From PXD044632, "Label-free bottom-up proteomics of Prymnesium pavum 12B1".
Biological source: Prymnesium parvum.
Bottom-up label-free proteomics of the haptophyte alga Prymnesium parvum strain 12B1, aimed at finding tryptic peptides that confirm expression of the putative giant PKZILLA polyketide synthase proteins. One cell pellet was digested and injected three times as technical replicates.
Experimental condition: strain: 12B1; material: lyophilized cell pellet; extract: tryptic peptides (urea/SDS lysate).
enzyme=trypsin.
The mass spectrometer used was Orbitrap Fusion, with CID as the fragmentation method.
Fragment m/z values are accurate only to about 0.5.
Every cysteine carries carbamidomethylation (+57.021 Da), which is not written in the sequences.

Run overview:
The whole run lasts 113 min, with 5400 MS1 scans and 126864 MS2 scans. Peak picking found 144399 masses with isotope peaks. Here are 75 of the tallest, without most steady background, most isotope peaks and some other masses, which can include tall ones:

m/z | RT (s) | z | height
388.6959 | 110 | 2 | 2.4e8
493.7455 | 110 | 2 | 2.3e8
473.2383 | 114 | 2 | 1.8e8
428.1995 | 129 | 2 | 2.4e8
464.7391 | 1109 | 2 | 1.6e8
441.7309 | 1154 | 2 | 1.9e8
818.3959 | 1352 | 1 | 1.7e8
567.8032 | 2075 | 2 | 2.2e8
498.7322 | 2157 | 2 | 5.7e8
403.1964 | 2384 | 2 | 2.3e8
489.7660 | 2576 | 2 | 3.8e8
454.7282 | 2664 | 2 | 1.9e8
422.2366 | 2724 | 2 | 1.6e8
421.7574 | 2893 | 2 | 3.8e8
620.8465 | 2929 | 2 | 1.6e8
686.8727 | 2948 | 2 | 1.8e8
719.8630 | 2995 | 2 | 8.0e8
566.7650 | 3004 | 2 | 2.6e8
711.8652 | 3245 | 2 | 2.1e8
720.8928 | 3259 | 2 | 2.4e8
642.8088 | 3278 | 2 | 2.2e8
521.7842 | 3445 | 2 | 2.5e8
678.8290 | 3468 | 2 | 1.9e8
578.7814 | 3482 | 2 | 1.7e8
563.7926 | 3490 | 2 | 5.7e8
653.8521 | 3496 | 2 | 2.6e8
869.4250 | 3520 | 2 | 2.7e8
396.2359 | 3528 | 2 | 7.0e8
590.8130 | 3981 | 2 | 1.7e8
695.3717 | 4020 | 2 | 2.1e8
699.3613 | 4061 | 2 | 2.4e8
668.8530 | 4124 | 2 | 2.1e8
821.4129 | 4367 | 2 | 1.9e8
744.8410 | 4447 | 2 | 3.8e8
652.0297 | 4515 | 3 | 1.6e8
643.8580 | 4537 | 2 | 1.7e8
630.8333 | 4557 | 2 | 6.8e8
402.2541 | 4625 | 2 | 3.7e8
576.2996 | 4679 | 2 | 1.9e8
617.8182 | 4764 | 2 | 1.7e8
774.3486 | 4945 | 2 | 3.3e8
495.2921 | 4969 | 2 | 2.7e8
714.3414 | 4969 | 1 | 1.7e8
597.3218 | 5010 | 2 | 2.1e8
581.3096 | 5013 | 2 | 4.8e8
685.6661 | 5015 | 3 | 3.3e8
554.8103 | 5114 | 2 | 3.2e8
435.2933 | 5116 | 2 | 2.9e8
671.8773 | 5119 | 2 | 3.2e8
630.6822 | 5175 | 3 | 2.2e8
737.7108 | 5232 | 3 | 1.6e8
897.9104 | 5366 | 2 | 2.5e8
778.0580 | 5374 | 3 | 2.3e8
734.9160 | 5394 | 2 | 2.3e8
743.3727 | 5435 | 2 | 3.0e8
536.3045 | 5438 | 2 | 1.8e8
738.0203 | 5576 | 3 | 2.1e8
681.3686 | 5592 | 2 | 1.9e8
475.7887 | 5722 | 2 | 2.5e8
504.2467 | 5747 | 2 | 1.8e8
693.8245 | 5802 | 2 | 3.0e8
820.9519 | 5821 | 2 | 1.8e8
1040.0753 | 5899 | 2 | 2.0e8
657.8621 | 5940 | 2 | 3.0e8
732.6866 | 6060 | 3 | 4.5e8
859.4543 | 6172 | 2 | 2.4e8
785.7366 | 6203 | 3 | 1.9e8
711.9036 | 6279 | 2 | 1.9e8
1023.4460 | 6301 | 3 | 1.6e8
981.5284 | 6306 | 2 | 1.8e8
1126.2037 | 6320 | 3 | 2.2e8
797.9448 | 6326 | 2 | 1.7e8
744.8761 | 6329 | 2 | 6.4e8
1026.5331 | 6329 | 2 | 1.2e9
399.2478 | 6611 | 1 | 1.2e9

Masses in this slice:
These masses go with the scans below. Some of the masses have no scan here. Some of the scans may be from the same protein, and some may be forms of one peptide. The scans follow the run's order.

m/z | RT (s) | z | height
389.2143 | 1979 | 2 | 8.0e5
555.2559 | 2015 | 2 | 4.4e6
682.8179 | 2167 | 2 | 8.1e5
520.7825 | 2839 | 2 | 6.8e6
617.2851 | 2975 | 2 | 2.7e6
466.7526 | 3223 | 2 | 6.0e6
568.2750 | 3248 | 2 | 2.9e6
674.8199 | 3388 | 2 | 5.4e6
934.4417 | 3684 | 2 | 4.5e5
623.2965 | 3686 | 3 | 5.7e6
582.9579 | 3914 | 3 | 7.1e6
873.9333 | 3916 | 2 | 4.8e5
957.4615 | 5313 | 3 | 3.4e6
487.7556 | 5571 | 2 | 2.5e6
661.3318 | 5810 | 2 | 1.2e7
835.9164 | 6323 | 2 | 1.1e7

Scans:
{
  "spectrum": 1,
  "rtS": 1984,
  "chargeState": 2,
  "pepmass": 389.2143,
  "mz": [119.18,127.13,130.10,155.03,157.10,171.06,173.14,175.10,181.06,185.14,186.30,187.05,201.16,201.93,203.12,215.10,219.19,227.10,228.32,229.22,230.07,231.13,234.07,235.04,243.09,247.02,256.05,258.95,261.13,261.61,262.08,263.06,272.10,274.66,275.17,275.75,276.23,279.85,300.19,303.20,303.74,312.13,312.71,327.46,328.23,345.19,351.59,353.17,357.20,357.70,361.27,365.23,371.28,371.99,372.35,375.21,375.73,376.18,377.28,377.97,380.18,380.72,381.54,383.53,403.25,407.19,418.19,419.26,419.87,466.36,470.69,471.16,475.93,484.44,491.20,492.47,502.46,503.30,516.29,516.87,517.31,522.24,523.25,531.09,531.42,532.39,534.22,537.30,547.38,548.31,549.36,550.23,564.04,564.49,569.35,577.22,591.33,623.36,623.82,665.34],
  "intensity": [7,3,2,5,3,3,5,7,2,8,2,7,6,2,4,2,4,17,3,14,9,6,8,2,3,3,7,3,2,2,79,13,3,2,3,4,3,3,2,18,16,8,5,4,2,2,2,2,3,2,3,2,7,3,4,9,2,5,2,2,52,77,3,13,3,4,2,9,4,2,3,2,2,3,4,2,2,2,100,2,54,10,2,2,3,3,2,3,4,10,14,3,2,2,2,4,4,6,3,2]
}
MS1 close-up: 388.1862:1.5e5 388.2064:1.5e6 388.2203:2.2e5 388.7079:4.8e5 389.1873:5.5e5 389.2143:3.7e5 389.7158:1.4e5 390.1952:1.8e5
Leading candidate: none found

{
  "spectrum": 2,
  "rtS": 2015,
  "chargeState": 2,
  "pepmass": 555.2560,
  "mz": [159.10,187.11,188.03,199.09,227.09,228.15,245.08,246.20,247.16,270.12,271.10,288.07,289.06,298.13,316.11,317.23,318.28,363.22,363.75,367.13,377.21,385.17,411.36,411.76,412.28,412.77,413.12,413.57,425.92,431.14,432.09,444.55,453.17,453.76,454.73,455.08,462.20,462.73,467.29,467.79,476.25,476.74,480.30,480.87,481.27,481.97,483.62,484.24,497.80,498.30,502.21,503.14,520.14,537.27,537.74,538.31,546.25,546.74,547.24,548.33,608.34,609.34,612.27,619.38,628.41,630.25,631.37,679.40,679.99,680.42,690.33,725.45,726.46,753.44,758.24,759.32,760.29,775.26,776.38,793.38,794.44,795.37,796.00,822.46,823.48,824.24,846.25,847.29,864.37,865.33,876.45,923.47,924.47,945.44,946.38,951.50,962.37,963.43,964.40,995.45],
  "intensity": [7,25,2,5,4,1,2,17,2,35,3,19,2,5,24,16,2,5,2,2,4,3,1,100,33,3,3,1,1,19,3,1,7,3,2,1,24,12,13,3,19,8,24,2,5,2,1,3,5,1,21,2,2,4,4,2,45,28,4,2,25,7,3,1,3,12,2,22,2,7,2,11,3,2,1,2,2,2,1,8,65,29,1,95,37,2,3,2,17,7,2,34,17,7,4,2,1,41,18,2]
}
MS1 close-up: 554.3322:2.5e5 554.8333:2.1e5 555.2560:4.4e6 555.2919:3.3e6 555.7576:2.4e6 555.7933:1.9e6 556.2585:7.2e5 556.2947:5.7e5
Leading candidate: DAEDAQYAVK 99%
Protein: RRM domain-containing protein (AB1Y20_006606, A0AB34IZB2)
Assignments: {"246.20": "y2", "317.23": "y3", "480.30": "y4", "608.34": "y5", "679.40": "y6", "794.44": "y7", "923.47": "y8", "462.73": "y8++", "497.80": "y9++", "187.11": "b2", "316.11": "b3", "431.14": "b4", "502.21": "b5", "630.25": "b6", "793.38": "b7", "864.37": "b8", "963.43": "b9", "298.13": "b3-H2O", "484.24": "b5-H2O", "612.27": "b6-H2O", "945.44": "b9-H2O", "159.10": "a2", "288.07": "a3", "546.25": "precursor-H2O++", "432.09": "b4 isotope", "503.14": "b5 isotope", "609.34": "y5 isotope", "631.37": "b6 isotope", "795.37": "y7 isotope", "865.33": "b8 isotope", "924.47": "y8 isotope", "964.40": "b9 isotope"}

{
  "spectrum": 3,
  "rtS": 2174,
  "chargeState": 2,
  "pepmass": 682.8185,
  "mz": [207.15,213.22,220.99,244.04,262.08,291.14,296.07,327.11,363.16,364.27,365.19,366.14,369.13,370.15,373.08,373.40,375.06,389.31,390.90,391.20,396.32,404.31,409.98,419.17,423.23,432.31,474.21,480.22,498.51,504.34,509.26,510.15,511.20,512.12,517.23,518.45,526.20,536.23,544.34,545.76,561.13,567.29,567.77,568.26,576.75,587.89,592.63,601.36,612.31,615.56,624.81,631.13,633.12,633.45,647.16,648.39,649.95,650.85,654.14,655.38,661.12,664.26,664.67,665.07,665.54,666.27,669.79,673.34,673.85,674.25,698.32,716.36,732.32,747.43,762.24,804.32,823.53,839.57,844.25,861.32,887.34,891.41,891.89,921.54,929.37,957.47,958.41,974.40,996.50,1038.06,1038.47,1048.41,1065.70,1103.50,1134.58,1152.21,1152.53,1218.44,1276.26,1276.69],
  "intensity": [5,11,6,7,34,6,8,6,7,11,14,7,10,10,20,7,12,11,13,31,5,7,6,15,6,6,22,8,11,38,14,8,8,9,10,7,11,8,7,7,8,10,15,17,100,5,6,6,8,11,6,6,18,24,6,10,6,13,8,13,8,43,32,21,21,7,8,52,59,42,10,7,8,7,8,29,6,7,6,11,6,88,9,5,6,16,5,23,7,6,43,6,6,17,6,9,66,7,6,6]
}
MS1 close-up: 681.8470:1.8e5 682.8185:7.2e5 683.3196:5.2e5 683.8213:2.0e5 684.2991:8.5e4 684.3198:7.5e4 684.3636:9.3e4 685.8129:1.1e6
Leading candidate: VLNM[+15.9949]SGNEIEDK 99%
Protein: Uncharacterized protein (AB1Y20_004064, A0AB34J6S8)
Assignments: {"262.08": "y2", "391.20": "y3", "504.34": "y4", "633.12": "y5", "747.43": "y6", "804.32": "y7", "891.41": "y8", "1038.47": "y9", "1152.53": "y10", "576.75": "y10++", "213.22": "b2", "327.11": "b3", "474.21": "b4", "561.13": "b5", "732.32": "b7", "861.32": "b8", "974.40": "b9", "1103.50": "b10", "1218.44": "b11", "244.04": "y2-H2O", "373.08": "y3-H2O", "1134.58": "y10-H2O", "544.34": "b5-NH3", "601.36": "b6-NH3", "844.25": "b8-NH3", "957.47": "b9-NH3", "673.85": "precursor-H2O++", "958.41": "b9-NH3 isotope"}

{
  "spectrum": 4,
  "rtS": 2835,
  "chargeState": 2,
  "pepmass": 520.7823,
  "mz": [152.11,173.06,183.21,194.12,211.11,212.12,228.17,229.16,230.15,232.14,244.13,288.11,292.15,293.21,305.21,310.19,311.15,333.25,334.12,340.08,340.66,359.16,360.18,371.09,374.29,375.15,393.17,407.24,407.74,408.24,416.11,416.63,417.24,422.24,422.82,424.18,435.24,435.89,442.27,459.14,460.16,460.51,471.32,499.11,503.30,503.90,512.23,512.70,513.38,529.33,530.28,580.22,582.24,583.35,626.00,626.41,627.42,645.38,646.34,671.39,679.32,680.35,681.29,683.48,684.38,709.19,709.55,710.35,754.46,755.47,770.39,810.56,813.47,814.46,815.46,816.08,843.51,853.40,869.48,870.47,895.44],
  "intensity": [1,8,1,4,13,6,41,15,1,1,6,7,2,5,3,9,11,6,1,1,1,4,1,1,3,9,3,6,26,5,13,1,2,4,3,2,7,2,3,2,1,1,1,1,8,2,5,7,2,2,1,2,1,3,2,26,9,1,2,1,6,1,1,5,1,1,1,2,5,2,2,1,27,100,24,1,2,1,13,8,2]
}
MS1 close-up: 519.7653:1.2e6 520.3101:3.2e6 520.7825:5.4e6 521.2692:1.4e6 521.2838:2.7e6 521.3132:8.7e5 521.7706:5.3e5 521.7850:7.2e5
Leading candidate: VQPAWVQGR 99%
Protein: Complex III subunit 9 (AB1Y20_011627, A0AB34IJL4)
Assignments: {"813.47": "y7", "407.24": "y7++", "228.17": "b2", "442.27": "y4-NH3", "211.11": "b2-NH3"}

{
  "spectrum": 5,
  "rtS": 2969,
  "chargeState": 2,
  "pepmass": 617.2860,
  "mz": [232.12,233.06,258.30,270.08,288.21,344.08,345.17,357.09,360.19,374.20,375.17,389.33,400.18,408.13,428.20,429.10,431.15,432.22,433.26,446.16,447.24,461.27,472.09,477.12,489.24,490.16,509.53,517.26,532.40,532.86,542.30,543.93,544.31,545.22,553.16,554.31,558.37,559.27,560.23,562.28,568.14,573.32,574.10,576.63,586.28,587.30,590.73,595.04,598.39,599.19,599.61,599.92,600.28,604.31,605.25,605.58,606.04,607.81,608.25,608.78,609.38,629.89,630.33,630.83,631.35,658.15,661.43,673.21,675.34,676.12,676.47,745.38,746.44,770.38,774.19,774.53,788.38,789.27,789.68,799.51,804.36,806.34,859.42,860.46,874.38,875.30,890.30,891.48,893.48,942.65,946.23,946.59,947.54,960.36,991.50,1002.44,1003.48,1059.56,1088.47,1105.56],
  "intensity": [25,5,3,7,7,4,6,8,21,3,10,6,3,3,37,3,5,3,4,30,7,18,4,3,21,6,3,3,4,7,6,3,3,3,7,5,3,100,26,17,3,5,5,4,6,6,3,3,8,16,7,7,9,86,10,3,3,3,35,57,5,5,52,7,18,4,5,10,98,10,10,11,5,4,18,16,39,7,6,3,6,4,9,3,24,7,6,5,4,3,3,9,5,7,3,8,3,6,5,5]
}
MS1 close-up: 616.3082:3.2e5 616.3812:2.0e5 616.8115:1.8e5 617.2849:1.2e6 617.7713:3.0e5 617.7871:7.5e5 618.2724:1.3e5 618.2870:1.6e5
Leading candidate: [+42.0106]-SSASALADEQGR 99%
Protein: RRM domain-containing protein (AB1Y20_006606, A0AB34IZB2)
Assignments: {"232.12": "y2", "360.19": "y3", "489.24": "y4", "604.31": "y5", "675.34": "y6", "788.38": "y7", "859.42": "y8", "946.59": "y9", "288.21": "b3", "375.17": "b4", "446.16": "b5", "559.27": "b6", "630.33": "b7", "745.38": "b8", "874.38": "b9", "1002.44": "b10", "1059.56": "b11", "586.28": "y5-H2O", "770.38": "y7-H2O", "270.08": "b3-H2O", "357.09": "b4-H2O", "428.20": "b5-H2O", "608.25": "precursor-H2O++", "429.10": "b5-H2O isotope", "447.24": "b5 isotope", "490.16": "y4 isotope", "560.23": "b6 isotope", "605.25": "y5 isotope", "746.44": "b8 isotope", "789.27": "y7 isotope", "860.46": "y8 isotope", "875.30": "b9 isotope", "947.54": "y9 isotope", "1003.48": "b10 isotope"}

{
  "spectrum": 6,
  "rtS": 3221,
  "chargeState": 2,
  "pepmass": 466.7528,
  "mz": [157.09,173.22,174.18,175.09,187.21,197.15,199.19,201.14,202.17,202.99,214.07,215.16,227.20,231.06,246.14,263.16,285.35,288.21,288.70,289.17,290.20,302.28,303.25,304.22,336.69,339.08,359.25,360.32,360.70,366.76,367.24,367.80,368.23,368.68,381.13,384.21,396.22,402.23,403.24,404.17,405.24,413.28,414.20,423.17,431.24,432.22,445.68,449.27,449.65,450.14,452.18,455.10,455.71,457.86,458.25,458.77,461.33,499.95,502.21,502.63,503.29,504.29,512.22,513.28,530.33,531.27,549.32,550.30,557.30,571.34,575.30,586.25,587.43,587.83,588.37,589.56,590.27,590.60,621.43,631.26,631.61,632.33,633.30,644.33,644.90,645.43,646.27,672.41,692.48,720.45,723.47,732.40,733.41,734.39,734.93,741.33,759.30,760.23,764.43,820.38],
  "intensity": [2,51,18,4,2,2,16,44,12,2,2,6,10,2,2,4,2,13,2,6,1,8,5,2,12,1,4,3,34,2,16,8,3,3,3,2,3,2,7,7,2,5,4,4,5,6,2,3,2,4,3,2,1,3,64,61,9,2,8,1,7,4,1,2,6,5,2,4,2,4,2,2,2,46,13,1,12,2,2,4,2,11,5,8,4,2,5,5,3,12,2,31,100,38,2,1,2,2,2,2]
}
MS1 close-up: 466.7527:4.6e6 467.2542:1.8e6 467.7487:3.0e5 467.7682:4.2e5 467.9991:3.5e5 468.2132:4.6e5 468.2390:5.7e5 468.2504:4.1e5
Leading candidate: SITEVDLR 99%
Protein: Uncharacterized protein (AB1Y20_004064, A0AB34J6S8)
Assignments: {"175.09": "y1", "288.21": "y2", "403.24": "y3", "631.26": "y5", "732.40": "y6", "201.14": "b2", "302.28": "b3", "431.24": "b4", "530.33": "b5", "157.09": "y1-H2O", "413.28": "b4-H2O", "173.22": "a2", "458.25": "precursor-H2O++"}

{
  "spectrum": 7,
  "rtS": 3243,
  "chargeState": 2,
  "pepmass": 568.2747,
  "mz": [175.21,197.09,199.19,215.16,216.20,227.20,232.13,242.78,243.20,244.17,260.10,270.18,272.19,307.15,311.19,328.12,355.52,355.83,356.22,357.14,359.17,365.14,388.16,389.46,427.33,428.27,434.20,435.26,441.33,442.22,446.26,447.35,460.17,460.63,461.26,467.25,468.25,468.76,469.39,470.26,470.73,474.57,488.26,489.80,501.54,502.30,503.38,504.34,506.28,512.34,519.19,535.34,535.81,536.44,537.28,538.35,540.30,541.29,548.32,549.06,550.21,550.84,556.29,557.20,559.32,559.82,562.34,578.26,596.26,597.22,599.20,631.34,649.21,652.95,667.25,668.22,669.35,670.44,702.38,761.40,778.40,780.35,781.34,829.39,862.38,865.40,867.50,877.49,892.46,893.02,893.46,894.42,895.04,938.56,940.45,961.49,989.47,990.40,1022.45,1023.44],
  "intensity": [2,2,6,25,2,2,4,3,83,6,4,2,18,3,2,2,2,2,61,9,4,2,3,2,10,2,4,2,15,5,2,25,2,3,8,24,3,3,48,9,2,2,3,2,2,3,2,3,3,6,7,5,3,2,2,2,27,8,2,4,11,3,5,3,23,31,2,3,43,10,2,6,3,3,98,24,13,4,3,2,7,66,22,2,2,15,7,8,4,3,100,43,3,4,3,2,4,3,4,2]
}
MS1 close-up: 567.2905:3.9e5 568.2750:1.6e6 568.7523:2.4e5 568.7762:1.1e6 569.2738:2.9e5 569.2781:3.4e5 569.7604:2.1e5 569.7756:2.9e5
Leading candidate: IEIIAECCK 99%
Protein: Uncharacterized protein (AB1Y20_004064, A0AB34J6S8)
Assignments: {"307.15": "y2", "467.25": "y3", "596.26": "y4", "667.25": "y5", "780.35": "y6", "893.46": "y7", "447.35": "y7++", "1022.45": "y8", "243.20": "b2", "356.22": "b3", "469.39": "b4", "540.30": "b5", "829.39": "b7", "989.47": "b8", "578.26": "y4-H2O", "649.21": "y5-H2O", "215.16": "a2", "441.33": "a4", "559.32": "precursor-H2O++", "357.14": "b3 isotope", "468.25": "y3 isotope", "470.26": "b4 isotope", "541.29": "b5 isotope", "597.22": "y4 isotope", "668.22": "y5 isotope", "781.34": "y6 isotope", "894.42": "y7 isotope", "990.40": "b8 isotope", "1023.44": "y8 isotope"}

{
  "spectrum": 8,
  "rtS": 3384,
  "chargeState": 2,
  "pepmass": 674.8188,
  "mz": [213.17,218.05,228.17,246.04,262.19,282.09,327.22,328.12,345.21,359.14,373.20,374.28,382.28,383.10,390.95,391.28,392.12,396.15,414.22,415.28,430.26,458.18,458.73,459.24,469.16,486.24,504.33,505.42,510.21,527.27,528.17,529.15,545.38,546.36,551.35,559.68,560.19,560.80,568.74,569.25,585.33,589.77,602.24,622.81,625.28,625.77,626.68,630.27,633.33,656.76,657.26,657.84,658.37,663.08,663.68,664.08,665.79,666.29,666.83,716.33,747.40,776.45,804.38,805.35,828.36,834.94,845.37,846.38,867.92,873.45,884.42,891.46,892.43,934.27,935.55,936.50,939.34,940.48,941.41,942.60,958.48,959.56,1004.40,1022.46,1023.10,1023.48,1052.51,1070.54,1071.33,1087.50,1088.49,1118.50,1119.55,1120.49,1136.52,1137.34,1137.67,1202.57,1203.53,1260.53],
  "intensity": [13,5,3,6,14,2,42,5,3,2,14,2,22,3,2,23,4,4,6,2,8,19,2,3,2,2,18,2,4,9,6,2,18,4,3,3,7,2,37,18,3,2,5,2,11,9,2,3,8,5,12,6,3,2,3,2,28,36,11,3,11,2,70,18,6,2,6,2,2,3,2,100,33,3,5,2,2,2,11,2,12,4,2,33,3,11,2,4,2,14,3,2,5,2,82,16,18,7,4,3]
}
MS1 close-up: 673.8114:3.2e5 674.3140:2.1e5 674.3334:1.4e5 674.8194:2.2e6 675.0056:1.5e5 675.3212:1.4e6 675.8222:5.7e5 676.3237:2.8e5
Compared with scan 3, this peptide measures about 16.00 Da lighter. The peaks in common include scan 3's b3, y2, y3, y4, y5, y6, y7 and y8. Moved by the same mass: that scan's b4 to 458.18, b5 to 545.38, b7 to 716.33, b8 to 845.37, b9 to 958.48.
Leading candidate: VLNMSGNEIEDK 99%
Protein: Uncharacterized protein (AB1Y20_004064, A0AB34J6S8)
Assignments: {"262.19": "y2", "391.28": "y3", "504.33": "y4", "633.33": "y5", "747.40": "y6", "804.38": "y7", "891.46": "y8", "1022.46": "y9", "1136.52": "y10", "568.74": "y10++", "625.28": "y11++", "213.17": "b2", "327.22": "b3", "458.18": "b4", "545.38": "b5", "602.24": "b6", "716.33": "b7", "845.37": "b8", "958.48": "b9", "1087.50": "b10", "1202.57": "b11", "373.20": "y3-H2O", "486.24": "y4-H2O", "873.45": "y8-H2O", "1118.50": "y10-H2O", "1119.55": "y10-NH3", "527.27": "b5-H2O", "585.33": "b6-NH3", "828.36": "b8-NH3", "941.41": "b9-NH3", "1070.54": "b10-NH3", "430.26": "a4", "666.29": "precursor-H2O++", "392.12": "y3 isotope", "505.42": "y4 isotope", "546.36": "b5 isotope", "805.35": "y7 isotope", "846.38": "b8 isotope", "892.43": "y8 isotope", "942.60": "b9-NH3 isotope", "959.56": "b9 isotope", "1088.49": "b10 isotope", "1120.49": "y10-NH3 isotope", "1137.34": "y10 isotope", "1203.53": "b11 isotope"}

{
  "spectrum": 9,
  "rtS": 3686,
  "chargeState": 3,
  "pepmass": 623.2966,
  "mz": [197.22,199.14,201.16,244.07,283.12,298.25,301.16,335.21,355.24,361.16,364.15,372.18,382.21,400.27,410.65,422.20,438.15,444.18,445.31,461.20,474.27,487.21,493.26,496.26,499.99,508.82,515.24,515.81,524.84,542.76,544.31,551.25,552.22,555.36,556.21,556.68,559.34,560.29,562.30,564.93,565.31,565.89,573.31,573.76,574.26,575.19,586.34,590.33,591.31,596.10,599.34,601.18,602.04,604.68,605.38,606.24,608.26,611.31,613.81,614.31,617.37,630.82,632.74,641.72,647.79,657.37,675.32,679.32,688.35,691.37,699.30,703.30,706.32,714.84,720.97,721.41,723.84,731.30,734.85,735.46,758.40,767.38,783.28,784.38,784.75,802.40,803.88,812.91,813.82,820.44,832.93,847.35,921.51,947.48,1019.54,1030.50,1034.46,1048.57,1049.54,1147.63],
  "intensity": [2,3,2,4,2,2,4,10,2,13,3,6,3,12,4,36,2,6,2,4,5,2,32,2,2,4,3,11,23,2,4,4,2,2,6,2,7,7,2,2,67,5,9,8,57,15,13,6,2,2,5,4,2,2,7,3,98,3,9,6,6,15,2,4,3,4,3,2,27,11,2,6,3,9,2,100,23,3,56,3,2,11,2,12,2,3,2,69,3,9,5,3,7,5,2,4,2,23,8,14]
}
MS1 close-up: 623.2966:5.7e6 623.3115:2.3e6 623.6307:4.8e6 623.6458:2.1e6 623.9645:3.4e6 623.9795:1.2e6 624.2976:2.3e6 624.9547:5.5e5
Leading candidate: IKNDDPTYTVLDASCR 99%
Protein: Uncharacterized protein (AB1Y20_004064, A0AB34J6S8)
Assignments: {"335.21": "y2", "422.20": "y3", "493.26": "y4", "608.26": "y5", "721.41": "y6", "361.16": "y6++", "820.44": "y7", "921.51": "y8", "542.76": "y9++", "586.34": "b5", "784.38": "b7", "947.48": "b8", "474.27": "b8++", "1048.57": "b9", "524.84": "b9++", "1147.63": "b10", "574.26": "b10++", "630.82": "b11++", "688.35": "b12++", "723.84": "b13++", "802.40": "y7-H2O", "1030.50": "b9-H2O", "515.81": "b9-H2O++", "565.31": "b10-H2O++", "714.84": "b13-H2O++", "767.38": "b14++ or b7-NH3", "1049.54": "b9 isotope"}

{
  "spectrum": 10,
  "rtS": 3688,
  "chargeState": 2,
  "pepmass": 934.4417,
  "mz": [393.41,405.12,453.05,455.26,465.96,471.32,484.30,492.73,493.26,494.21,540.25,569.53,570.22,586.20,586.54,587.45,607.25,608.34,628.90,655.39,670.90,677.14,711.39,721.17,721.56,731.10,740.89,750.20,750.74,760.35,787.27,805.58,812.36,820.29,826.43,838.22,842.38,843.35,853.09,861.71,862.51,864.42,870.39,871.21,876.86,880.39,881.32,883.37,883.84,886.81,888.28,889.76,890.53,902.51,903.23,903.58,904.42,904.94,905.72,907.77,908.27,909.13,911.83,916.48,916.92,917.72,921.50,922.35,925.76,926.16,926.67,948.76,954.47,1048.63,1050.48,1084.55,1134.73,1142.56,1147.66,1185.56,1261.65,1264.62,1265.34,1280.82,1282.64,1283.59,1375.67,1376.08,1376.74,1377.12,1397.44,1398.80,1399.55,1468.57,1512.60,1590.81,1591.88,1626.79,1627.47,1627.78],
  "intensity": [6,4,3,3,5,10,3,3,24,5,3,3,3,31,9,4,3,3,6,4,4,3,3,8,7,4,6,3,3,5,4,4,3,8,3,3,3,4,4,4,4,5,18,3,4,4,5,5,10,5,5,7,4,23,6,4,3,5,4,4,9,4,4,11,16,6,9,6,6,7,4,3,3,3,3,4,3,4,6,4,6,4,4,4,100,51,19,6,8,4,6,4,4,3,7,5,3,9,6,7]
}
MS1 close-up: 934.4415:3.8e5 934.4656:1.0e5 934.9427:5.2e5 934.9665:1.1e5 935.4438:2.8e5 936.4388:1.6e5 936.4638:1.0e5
Same neutral mass as scan 9, in a different charge state and at about the same time. Recurring here: scan 9's b5, b9, b10, y4, y5, y6, y7 and y8.
Leading candidate: IKNDDPTYTVLDASCR 99%
Protein: Uncharacterized protein (AB1Y20_004064, A0AB34J6S8)
Assignments: {"493.26": "y4", "608.34": "y5", "721.17": "y6", "820.29": "y7", "921.50": "y8", "1084.55": "y9", "1185.56": "y10", "1282.64": "y11", "1626.79": "y14", "471.32": "b4", "586.20": "b5", "1048.63": "b9", "1147.66": "b10", "1375.67": "b12", "1264.62": "y11-H2O", "655.39": "a6", "494.21": "y4 isotope", "922.35": "y8 isotope", "1283.59": "y11 isotope"}

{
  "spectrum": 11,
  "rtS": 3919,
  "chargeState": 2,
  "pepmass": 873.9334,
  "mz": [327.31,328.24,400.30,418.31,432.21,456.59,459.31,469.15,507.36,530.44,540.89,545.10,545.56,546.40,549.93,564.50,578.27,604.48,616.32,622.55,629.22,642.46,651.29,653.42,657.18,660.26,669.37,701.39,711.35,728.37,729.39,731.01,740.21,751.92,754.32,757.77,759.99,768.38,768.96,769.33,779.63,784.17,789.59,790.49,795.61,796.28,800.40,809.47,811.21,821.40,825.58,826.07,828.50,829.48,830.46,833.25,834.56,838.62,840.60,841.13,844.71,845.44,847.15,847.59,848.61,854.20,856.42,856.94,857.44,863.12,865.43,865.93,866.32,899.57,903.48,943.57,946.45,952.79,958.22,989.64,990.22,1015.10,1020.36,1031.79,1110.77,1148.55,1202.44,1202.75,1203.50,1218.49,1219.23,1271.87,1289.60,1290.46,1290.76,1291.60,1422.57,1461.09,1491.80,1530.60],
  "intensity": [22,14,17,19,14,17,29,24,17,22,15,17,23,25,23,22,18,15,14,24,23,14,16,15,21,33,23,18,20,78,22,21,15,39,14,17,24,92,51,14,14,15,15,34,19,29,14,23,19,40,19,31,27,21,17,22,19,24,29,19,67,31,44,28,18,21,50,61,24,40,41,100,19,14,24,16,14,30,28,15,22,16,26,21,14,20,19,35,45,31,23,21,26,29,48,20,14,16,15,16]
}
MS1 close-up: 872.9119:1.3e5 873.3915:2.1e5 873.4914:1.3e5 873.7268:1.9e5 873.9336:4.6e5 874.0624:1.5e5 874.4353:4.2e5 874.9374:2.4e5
Compared with scan 8, the neutral mass is about 398.23 Da heavier. Recurring here: that scan's b3 and b8. Shifted by that mass: that scan's y2 to 660.26 (y5 here), y3 to 789.59 (y6 here), y5 to 1031.79 (y8 here), y7 to 1202.75 (y10 here), y8 to 1289.60 (y11 here).
Leading candidate: VLNMSGNEIEDKELR 90%
Protein: Uncharacterized protein (AB1Y20_004064, A0AB34J6S8)
Assignments: {"660.26": "y5", "789.59": "y6", "1031.79": "y8", "1202.75": "y10", "1289.60": "y11", "327.31": "b3", "845.44": "b8", "400.30": "y3-NH3", "642.46": "y5-H2O", "828.50": "b8-NH3", "545.56": "y4 or b5", "865.43": "precursor-H2O++"}

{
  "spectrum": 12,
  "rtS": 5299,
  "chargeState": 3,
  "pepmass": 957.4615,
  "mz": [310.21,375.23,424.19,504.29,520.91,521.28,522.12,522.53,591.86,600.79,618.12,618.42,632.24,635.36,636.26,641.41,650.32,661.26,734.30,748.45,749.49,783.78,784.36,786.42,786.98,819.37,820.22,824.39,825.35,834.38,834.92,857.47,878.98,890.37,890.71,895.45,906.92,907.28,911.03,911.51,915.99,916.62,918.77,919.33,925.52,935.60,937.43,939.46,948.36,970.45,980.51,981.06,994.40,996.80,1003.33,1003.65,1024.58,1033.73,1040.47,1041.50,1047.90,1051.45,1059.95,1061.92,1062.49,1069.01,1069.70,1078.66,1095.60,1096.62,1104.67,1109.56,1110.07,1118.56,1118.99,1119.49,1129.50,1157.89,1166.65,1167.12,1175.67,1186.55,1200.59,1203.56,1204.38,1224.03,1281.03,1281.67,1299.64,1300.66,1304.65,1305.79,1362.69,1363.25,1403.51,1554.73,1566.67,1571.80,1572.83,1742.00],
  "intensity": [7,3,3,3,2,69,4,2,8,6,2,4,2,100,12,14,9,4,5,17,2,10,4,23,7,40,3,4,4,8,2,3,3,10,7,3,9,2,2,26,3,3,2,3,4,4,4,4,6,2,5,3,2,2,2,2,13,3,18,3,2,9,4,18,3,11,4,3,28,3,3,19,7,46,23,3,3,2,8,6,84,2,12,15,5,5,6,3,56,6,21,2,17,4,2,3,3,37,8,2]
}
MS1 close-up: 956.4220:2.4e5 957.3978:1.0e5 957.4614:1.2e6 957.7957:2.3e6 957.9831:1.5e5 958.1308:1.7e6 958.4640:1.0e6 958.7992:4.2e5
Leading candidate: TTSEGHGGTTTVAVPAVTYEYLNPNYK 99%
Protein: Uncharacterized protein (AB1Y20_004064, A0AB34J6S8)
Assignments: {"310.21": "y2", "424.19": "y3", "521.28": "y4", "635.36": "y5", "748.45": "y6", "911.51": "y7", "1040.47": "y8", "1203.56": "y9", "1304.65": "y10", "1571.80": "y13", "786.42": "y13++", "1742.00": "y15", "890.37": "y25+++", "1129.50": "b12", "1200.59": "b13", "600.79": "b13++", "1299.64": "b14", "650.32": "b14++", "783.78": "b17++", "915.99": "b19++", "980.51": "b20++", "1061.92": "b21++", "1118.56": "b22++", "1175.67": "b23++", "1362.69": "b26++", "504.29": "y4-NH3", "1186.55": "y9-NH3", "1554.73": "y13-NH3", "641.41": "b14-H2O++", "906.92": "b19-H2O++", "1109.56": "b22-H2O++", "522.12": "y4 isotope", "636.26": "y5 isotope", "749.49": "y6 isotope", "1041.50": "y8 isotope", "1204.38": "y9 isotope", "1300.66": "b14 isotope", "1305.79": "y10 isotope", "1572.83": "y13 isotope"}

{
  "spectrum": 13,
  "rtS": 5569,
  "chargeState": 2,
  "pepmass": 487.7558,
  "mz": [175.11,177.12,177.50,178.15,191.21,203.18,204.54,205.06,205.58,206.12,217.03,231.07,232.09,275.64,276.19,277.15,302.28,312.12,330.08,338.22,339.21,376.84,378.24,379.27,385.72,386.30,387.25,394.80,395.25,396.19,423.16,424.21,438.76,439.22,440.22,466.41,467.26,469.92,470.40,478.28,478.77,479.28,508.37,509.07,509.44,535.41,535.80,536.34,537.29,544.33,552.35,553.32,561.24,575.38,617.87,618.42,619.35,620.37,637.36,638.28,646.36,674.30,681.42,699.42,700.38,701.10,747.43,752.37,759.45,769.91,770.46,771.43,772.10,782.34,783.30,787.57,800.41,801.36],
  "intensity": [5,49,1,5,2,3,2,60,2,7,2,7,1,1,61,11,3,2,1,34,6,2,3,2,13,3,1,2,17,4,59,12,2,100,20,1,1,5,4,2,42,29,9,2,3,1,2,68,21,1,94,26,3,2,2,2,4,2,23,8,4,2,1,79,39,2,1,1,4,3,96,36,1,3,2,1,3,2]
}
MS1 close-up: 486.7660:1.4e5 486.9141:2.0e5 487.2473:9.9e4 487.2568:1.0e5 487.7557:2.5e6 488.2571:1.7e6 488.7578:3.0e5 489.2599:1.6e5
Leading candidate: GFAFLTYR 99%
Protein: RRM domain-containing protein (AB1Y20_006606, A0AB34IZB2)
Assignments: {"175.11": "y1", "338.22": "y2", "439.22": "y3", "552.35": "y4", "699.42": "y5", "770.46": "y6", "385.72": "y6++", "205.06": "b2", "276.19": "b3", "423.16": "b4", "536.34": "b5", "637.36": "b6", "800.41": "b7", "619.35": "b6-H2O", "782.34": "b7-H2O", "177.12": "a2", "395.25": "a4", "508.37": "a5", "478.77": "precursor-H2O++", "424.21": "b4 isotope", "440.22": "y3 isotope", "537.29": "b5 isotope", "553.32": "y4 isotope", "638.28": "b6 isotope", "700.38": "y5 isotope", "771.43": "y6 isotope", "783.30": "b7-H2O isotope", "801.36": "b7 isotope"}

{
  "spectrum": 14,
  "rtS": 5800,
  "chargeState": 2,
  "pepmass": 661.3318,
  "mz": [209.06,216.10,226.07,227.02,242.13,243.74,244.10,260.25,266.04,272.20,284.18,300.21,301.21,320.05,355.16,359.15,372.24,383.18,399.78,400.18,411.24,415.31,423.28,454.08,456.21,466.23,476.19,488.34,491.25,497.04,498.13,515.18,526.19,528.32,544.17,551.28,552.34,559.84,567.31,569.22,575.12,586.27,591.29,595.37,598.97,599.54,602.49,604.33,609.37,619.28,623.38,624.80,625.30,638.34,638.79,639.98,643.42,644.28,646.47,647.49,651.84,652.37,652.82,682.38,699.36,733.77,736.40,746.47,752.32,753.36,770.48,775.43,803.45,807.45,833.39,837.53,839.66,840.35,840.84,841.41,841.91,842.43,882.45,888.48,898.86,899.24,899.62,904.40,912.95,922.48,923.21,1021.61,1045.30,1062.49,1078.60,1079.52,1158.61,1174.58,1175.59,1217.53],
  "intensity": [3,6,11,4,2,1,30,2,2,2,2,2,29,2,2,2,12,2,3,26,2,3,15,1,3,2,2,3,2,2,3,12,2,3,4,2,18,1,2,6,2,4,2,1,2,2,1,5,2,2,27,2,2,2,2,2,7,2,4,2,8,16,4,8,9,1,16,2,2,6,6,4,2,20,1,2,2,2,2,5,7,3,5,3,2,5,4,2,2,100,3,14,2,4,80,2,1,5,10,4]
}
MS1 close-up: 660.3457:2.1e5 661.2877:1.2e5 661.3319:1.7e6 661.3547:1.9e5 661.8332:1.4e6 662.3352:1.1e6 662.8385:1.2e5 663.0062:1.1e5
Leading candidate: NEGVDALAEYLK 99%
Protein: Uncharacterized protein (AB1Y20_004064, A0AB34J6S8)
Assignments: {"260.25": "y2", "423.28": "y3", "552.34": "y4", "623.38": "y5", "736.40": "y6", "807.45": "y7", "922.48": "y8", "1021.61": "y9", "1078.60": "y10", "604.33": "y11++", "244.10": "b2", "301.21": "b3", "400.18": "b4", "515.18": "b5", "586.27": "b6", "699.36": "b7", "770.48": "b8", "1062.49": "b10", "1175.59": "b11", "226.07": "b2-H2O", "284.18": "b3-NH3", "383.18": "b4-NH3", "498.13": "b5-NH3", "569.22": "b6-NH3", "682.38": "b7-NH3", "753.36": "b8-NH3", "882.45": "b9-NH3", "216.10": "a2", "372.24": "a4", "652.37": "precursor-H2O++", "1079.52": "y10 isotope"}

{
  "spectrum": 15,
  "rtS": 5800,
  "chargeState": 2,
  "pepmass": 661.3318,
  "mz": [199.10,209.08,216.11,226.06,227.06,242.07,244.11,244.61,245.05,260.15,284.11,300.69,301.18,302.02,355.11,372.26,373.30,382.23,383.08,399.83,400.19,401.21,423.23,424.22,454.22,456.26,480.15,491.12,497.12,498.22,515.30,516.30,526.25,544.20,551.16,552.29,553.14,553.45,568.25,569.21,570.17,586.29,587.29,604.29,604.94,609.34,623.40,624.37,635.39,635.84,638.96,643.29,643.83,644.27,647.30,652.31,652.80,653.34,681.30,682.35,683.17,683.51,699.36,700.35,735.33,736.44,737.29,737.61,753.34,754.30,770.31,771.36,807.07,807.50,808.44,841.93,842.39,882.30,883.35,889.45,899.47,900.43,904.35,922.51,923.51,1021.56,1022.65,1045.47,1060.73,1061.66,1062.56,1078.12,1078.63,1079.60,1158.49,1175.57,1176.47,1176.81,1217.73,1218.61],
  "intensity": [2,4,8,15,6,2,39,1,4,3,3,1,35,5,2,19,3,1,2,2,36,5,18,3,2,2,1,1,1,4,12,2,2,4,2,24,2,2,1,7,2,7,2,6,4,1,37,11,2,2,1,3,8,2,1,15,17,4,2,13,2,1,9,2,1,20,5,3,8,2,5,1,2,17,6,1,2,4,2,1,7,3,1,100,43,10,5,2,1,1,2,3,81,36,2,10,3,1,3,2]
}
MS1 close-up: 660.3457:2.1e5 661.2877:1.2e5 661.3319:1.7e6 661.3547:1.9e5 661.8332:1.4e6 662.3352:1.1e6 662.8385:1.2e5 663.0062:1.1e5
The same precursor as scan 14 and at about the same time. Recurring here: that scan's y4, y5, y6, y7, y8, y9, y10 and y11++.
Leading candidate: NEGVDALAEYLK 99%
Protein: Uncharacterized protein (AB1Y20_004064, A0AB34J6S8)
Assignments: {"260.15": "y2", "423.23": "y3", "552.29": "y4", "623.40": "y5", "736.44": "y6", "807.50": "y7", "922.51": "y8", "1021.56": "y9", "1078.63": "y10", "604.29": "y11++", "244.11": "b2", "301.18": "b3", "400.19": "b4", "515.30": "b5", "586.29": "b6", "699.36": "b7", "770.31": "b8", "899.47": "b9", "1062.56": "b10", "1175.57": "b11", "226.06": "b2-H2O", "284.11": "b3-NH3", "383.08": "b4-NH3", "498.22": "b5-NH3", "569.21": "b6-NH3", "682.35": "b7-NH3", "753.34": "b8-NH3", "882.30": "b9-NH3", "1158.49": "b11-NH3", "216.11": "a2", "372.26": "a4", "652.31": "precursor-H2O++", "401.21": "b4 isotope", "424.22": "y3 isotope", "516.30": "b5 isotope", "553.14": "y4 isotope", "570.17": "b6-NH3 isotope", "587.29": "b6 isotope", "624.37": "y5 isotope", "683.17": "b7-NH3 isotope", "700.35": "b7 isotope", "737.29": "y6 isotope", "754.30": "b8-NH3 isotope", "771.36": "b8 isotope", "808.44": "y7 isotope", "883.35": "b9-NH3 isotope", "900.43": "b9 isotope", "923.51": "y8 isotope", "1022.65": "y9 isotope", "1079.60": "y10 isotope", "1176.47": "b11 isotope"}

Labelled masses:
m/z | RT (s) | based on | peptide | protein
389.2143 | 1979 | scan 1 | not assigned | -
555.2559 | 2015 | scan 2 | DAEDAQYAVK | RRM domain-containing protein (A0AB34IZB2)
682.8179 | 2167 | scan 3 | VLNM[+15.9949]SGNEIEDK | Uncharacterized protein (A0AB34J6S8)
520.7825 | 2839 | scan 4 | VQPAWVQGR | Complex III subunit 9 (A0AB34IJL4)
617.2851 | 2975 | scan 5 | [+42.0106]-SSASALADEQGR | RRM domain-containing protein (A0AB34IZB2)
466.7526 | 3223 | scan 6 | SITEVDLR | Uncharacterized protein (A0AB34J6S8)
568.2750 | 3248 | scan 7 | IEIIAECCK | Uncharacterized protein (A0AB34J6S8)
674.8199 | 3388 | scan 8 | VLNMSGNEIEDK | Uncharacterized protein (A0AB34J6S8)
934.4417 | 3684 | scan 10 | IKNDDPTYTVLDASCR | Uncharacterized protein (A0AB34J6S8)
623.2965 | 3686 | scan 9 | IKNDDPTYTVLDASCR | Uncharacterized protein (A0AB34J6S8)
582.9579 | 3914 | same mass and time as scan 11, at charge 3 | VLNMSGNEIEDKELR | Uncharacterized protein (A0AB34J6S8)
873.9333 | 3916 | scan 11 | VLNMSGNEIEDKELR | Uncharacterized protein (A0AB34J6S8)
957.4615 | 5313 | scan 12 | TTSEGHGGTTTVAVPAVTYEYLNPNYK | Uncharacterized protein (A0AB34J6S8)
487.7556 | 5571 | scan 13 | GFAFLTYR | RRM domain-containing protein (A0AB34IZB2)
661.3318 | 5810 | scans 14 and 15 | NEGVDALAEYLK | Uncharacterized protein (A0AB34J6S8)
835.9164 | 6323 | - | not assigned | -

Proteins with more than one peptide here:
- Scans 2, 5 and 13: 3 peptides of RRM domain-containing protein (AB1Y20_006606, A0AB34IZB2). These scans cover residues 2-13 and 54-71 of its 212 residues.
- Scans 3, 6, 7, 8, 9, 10, 11, 12, 14 and 15: 7 peptides of Uncharacterized protein (AB1Y20_004064, A0AB34J6S8). These scans cover residues 6-32, 56-71, 78-86, 90-97, 131-142 and 205-219 of its 227 residues.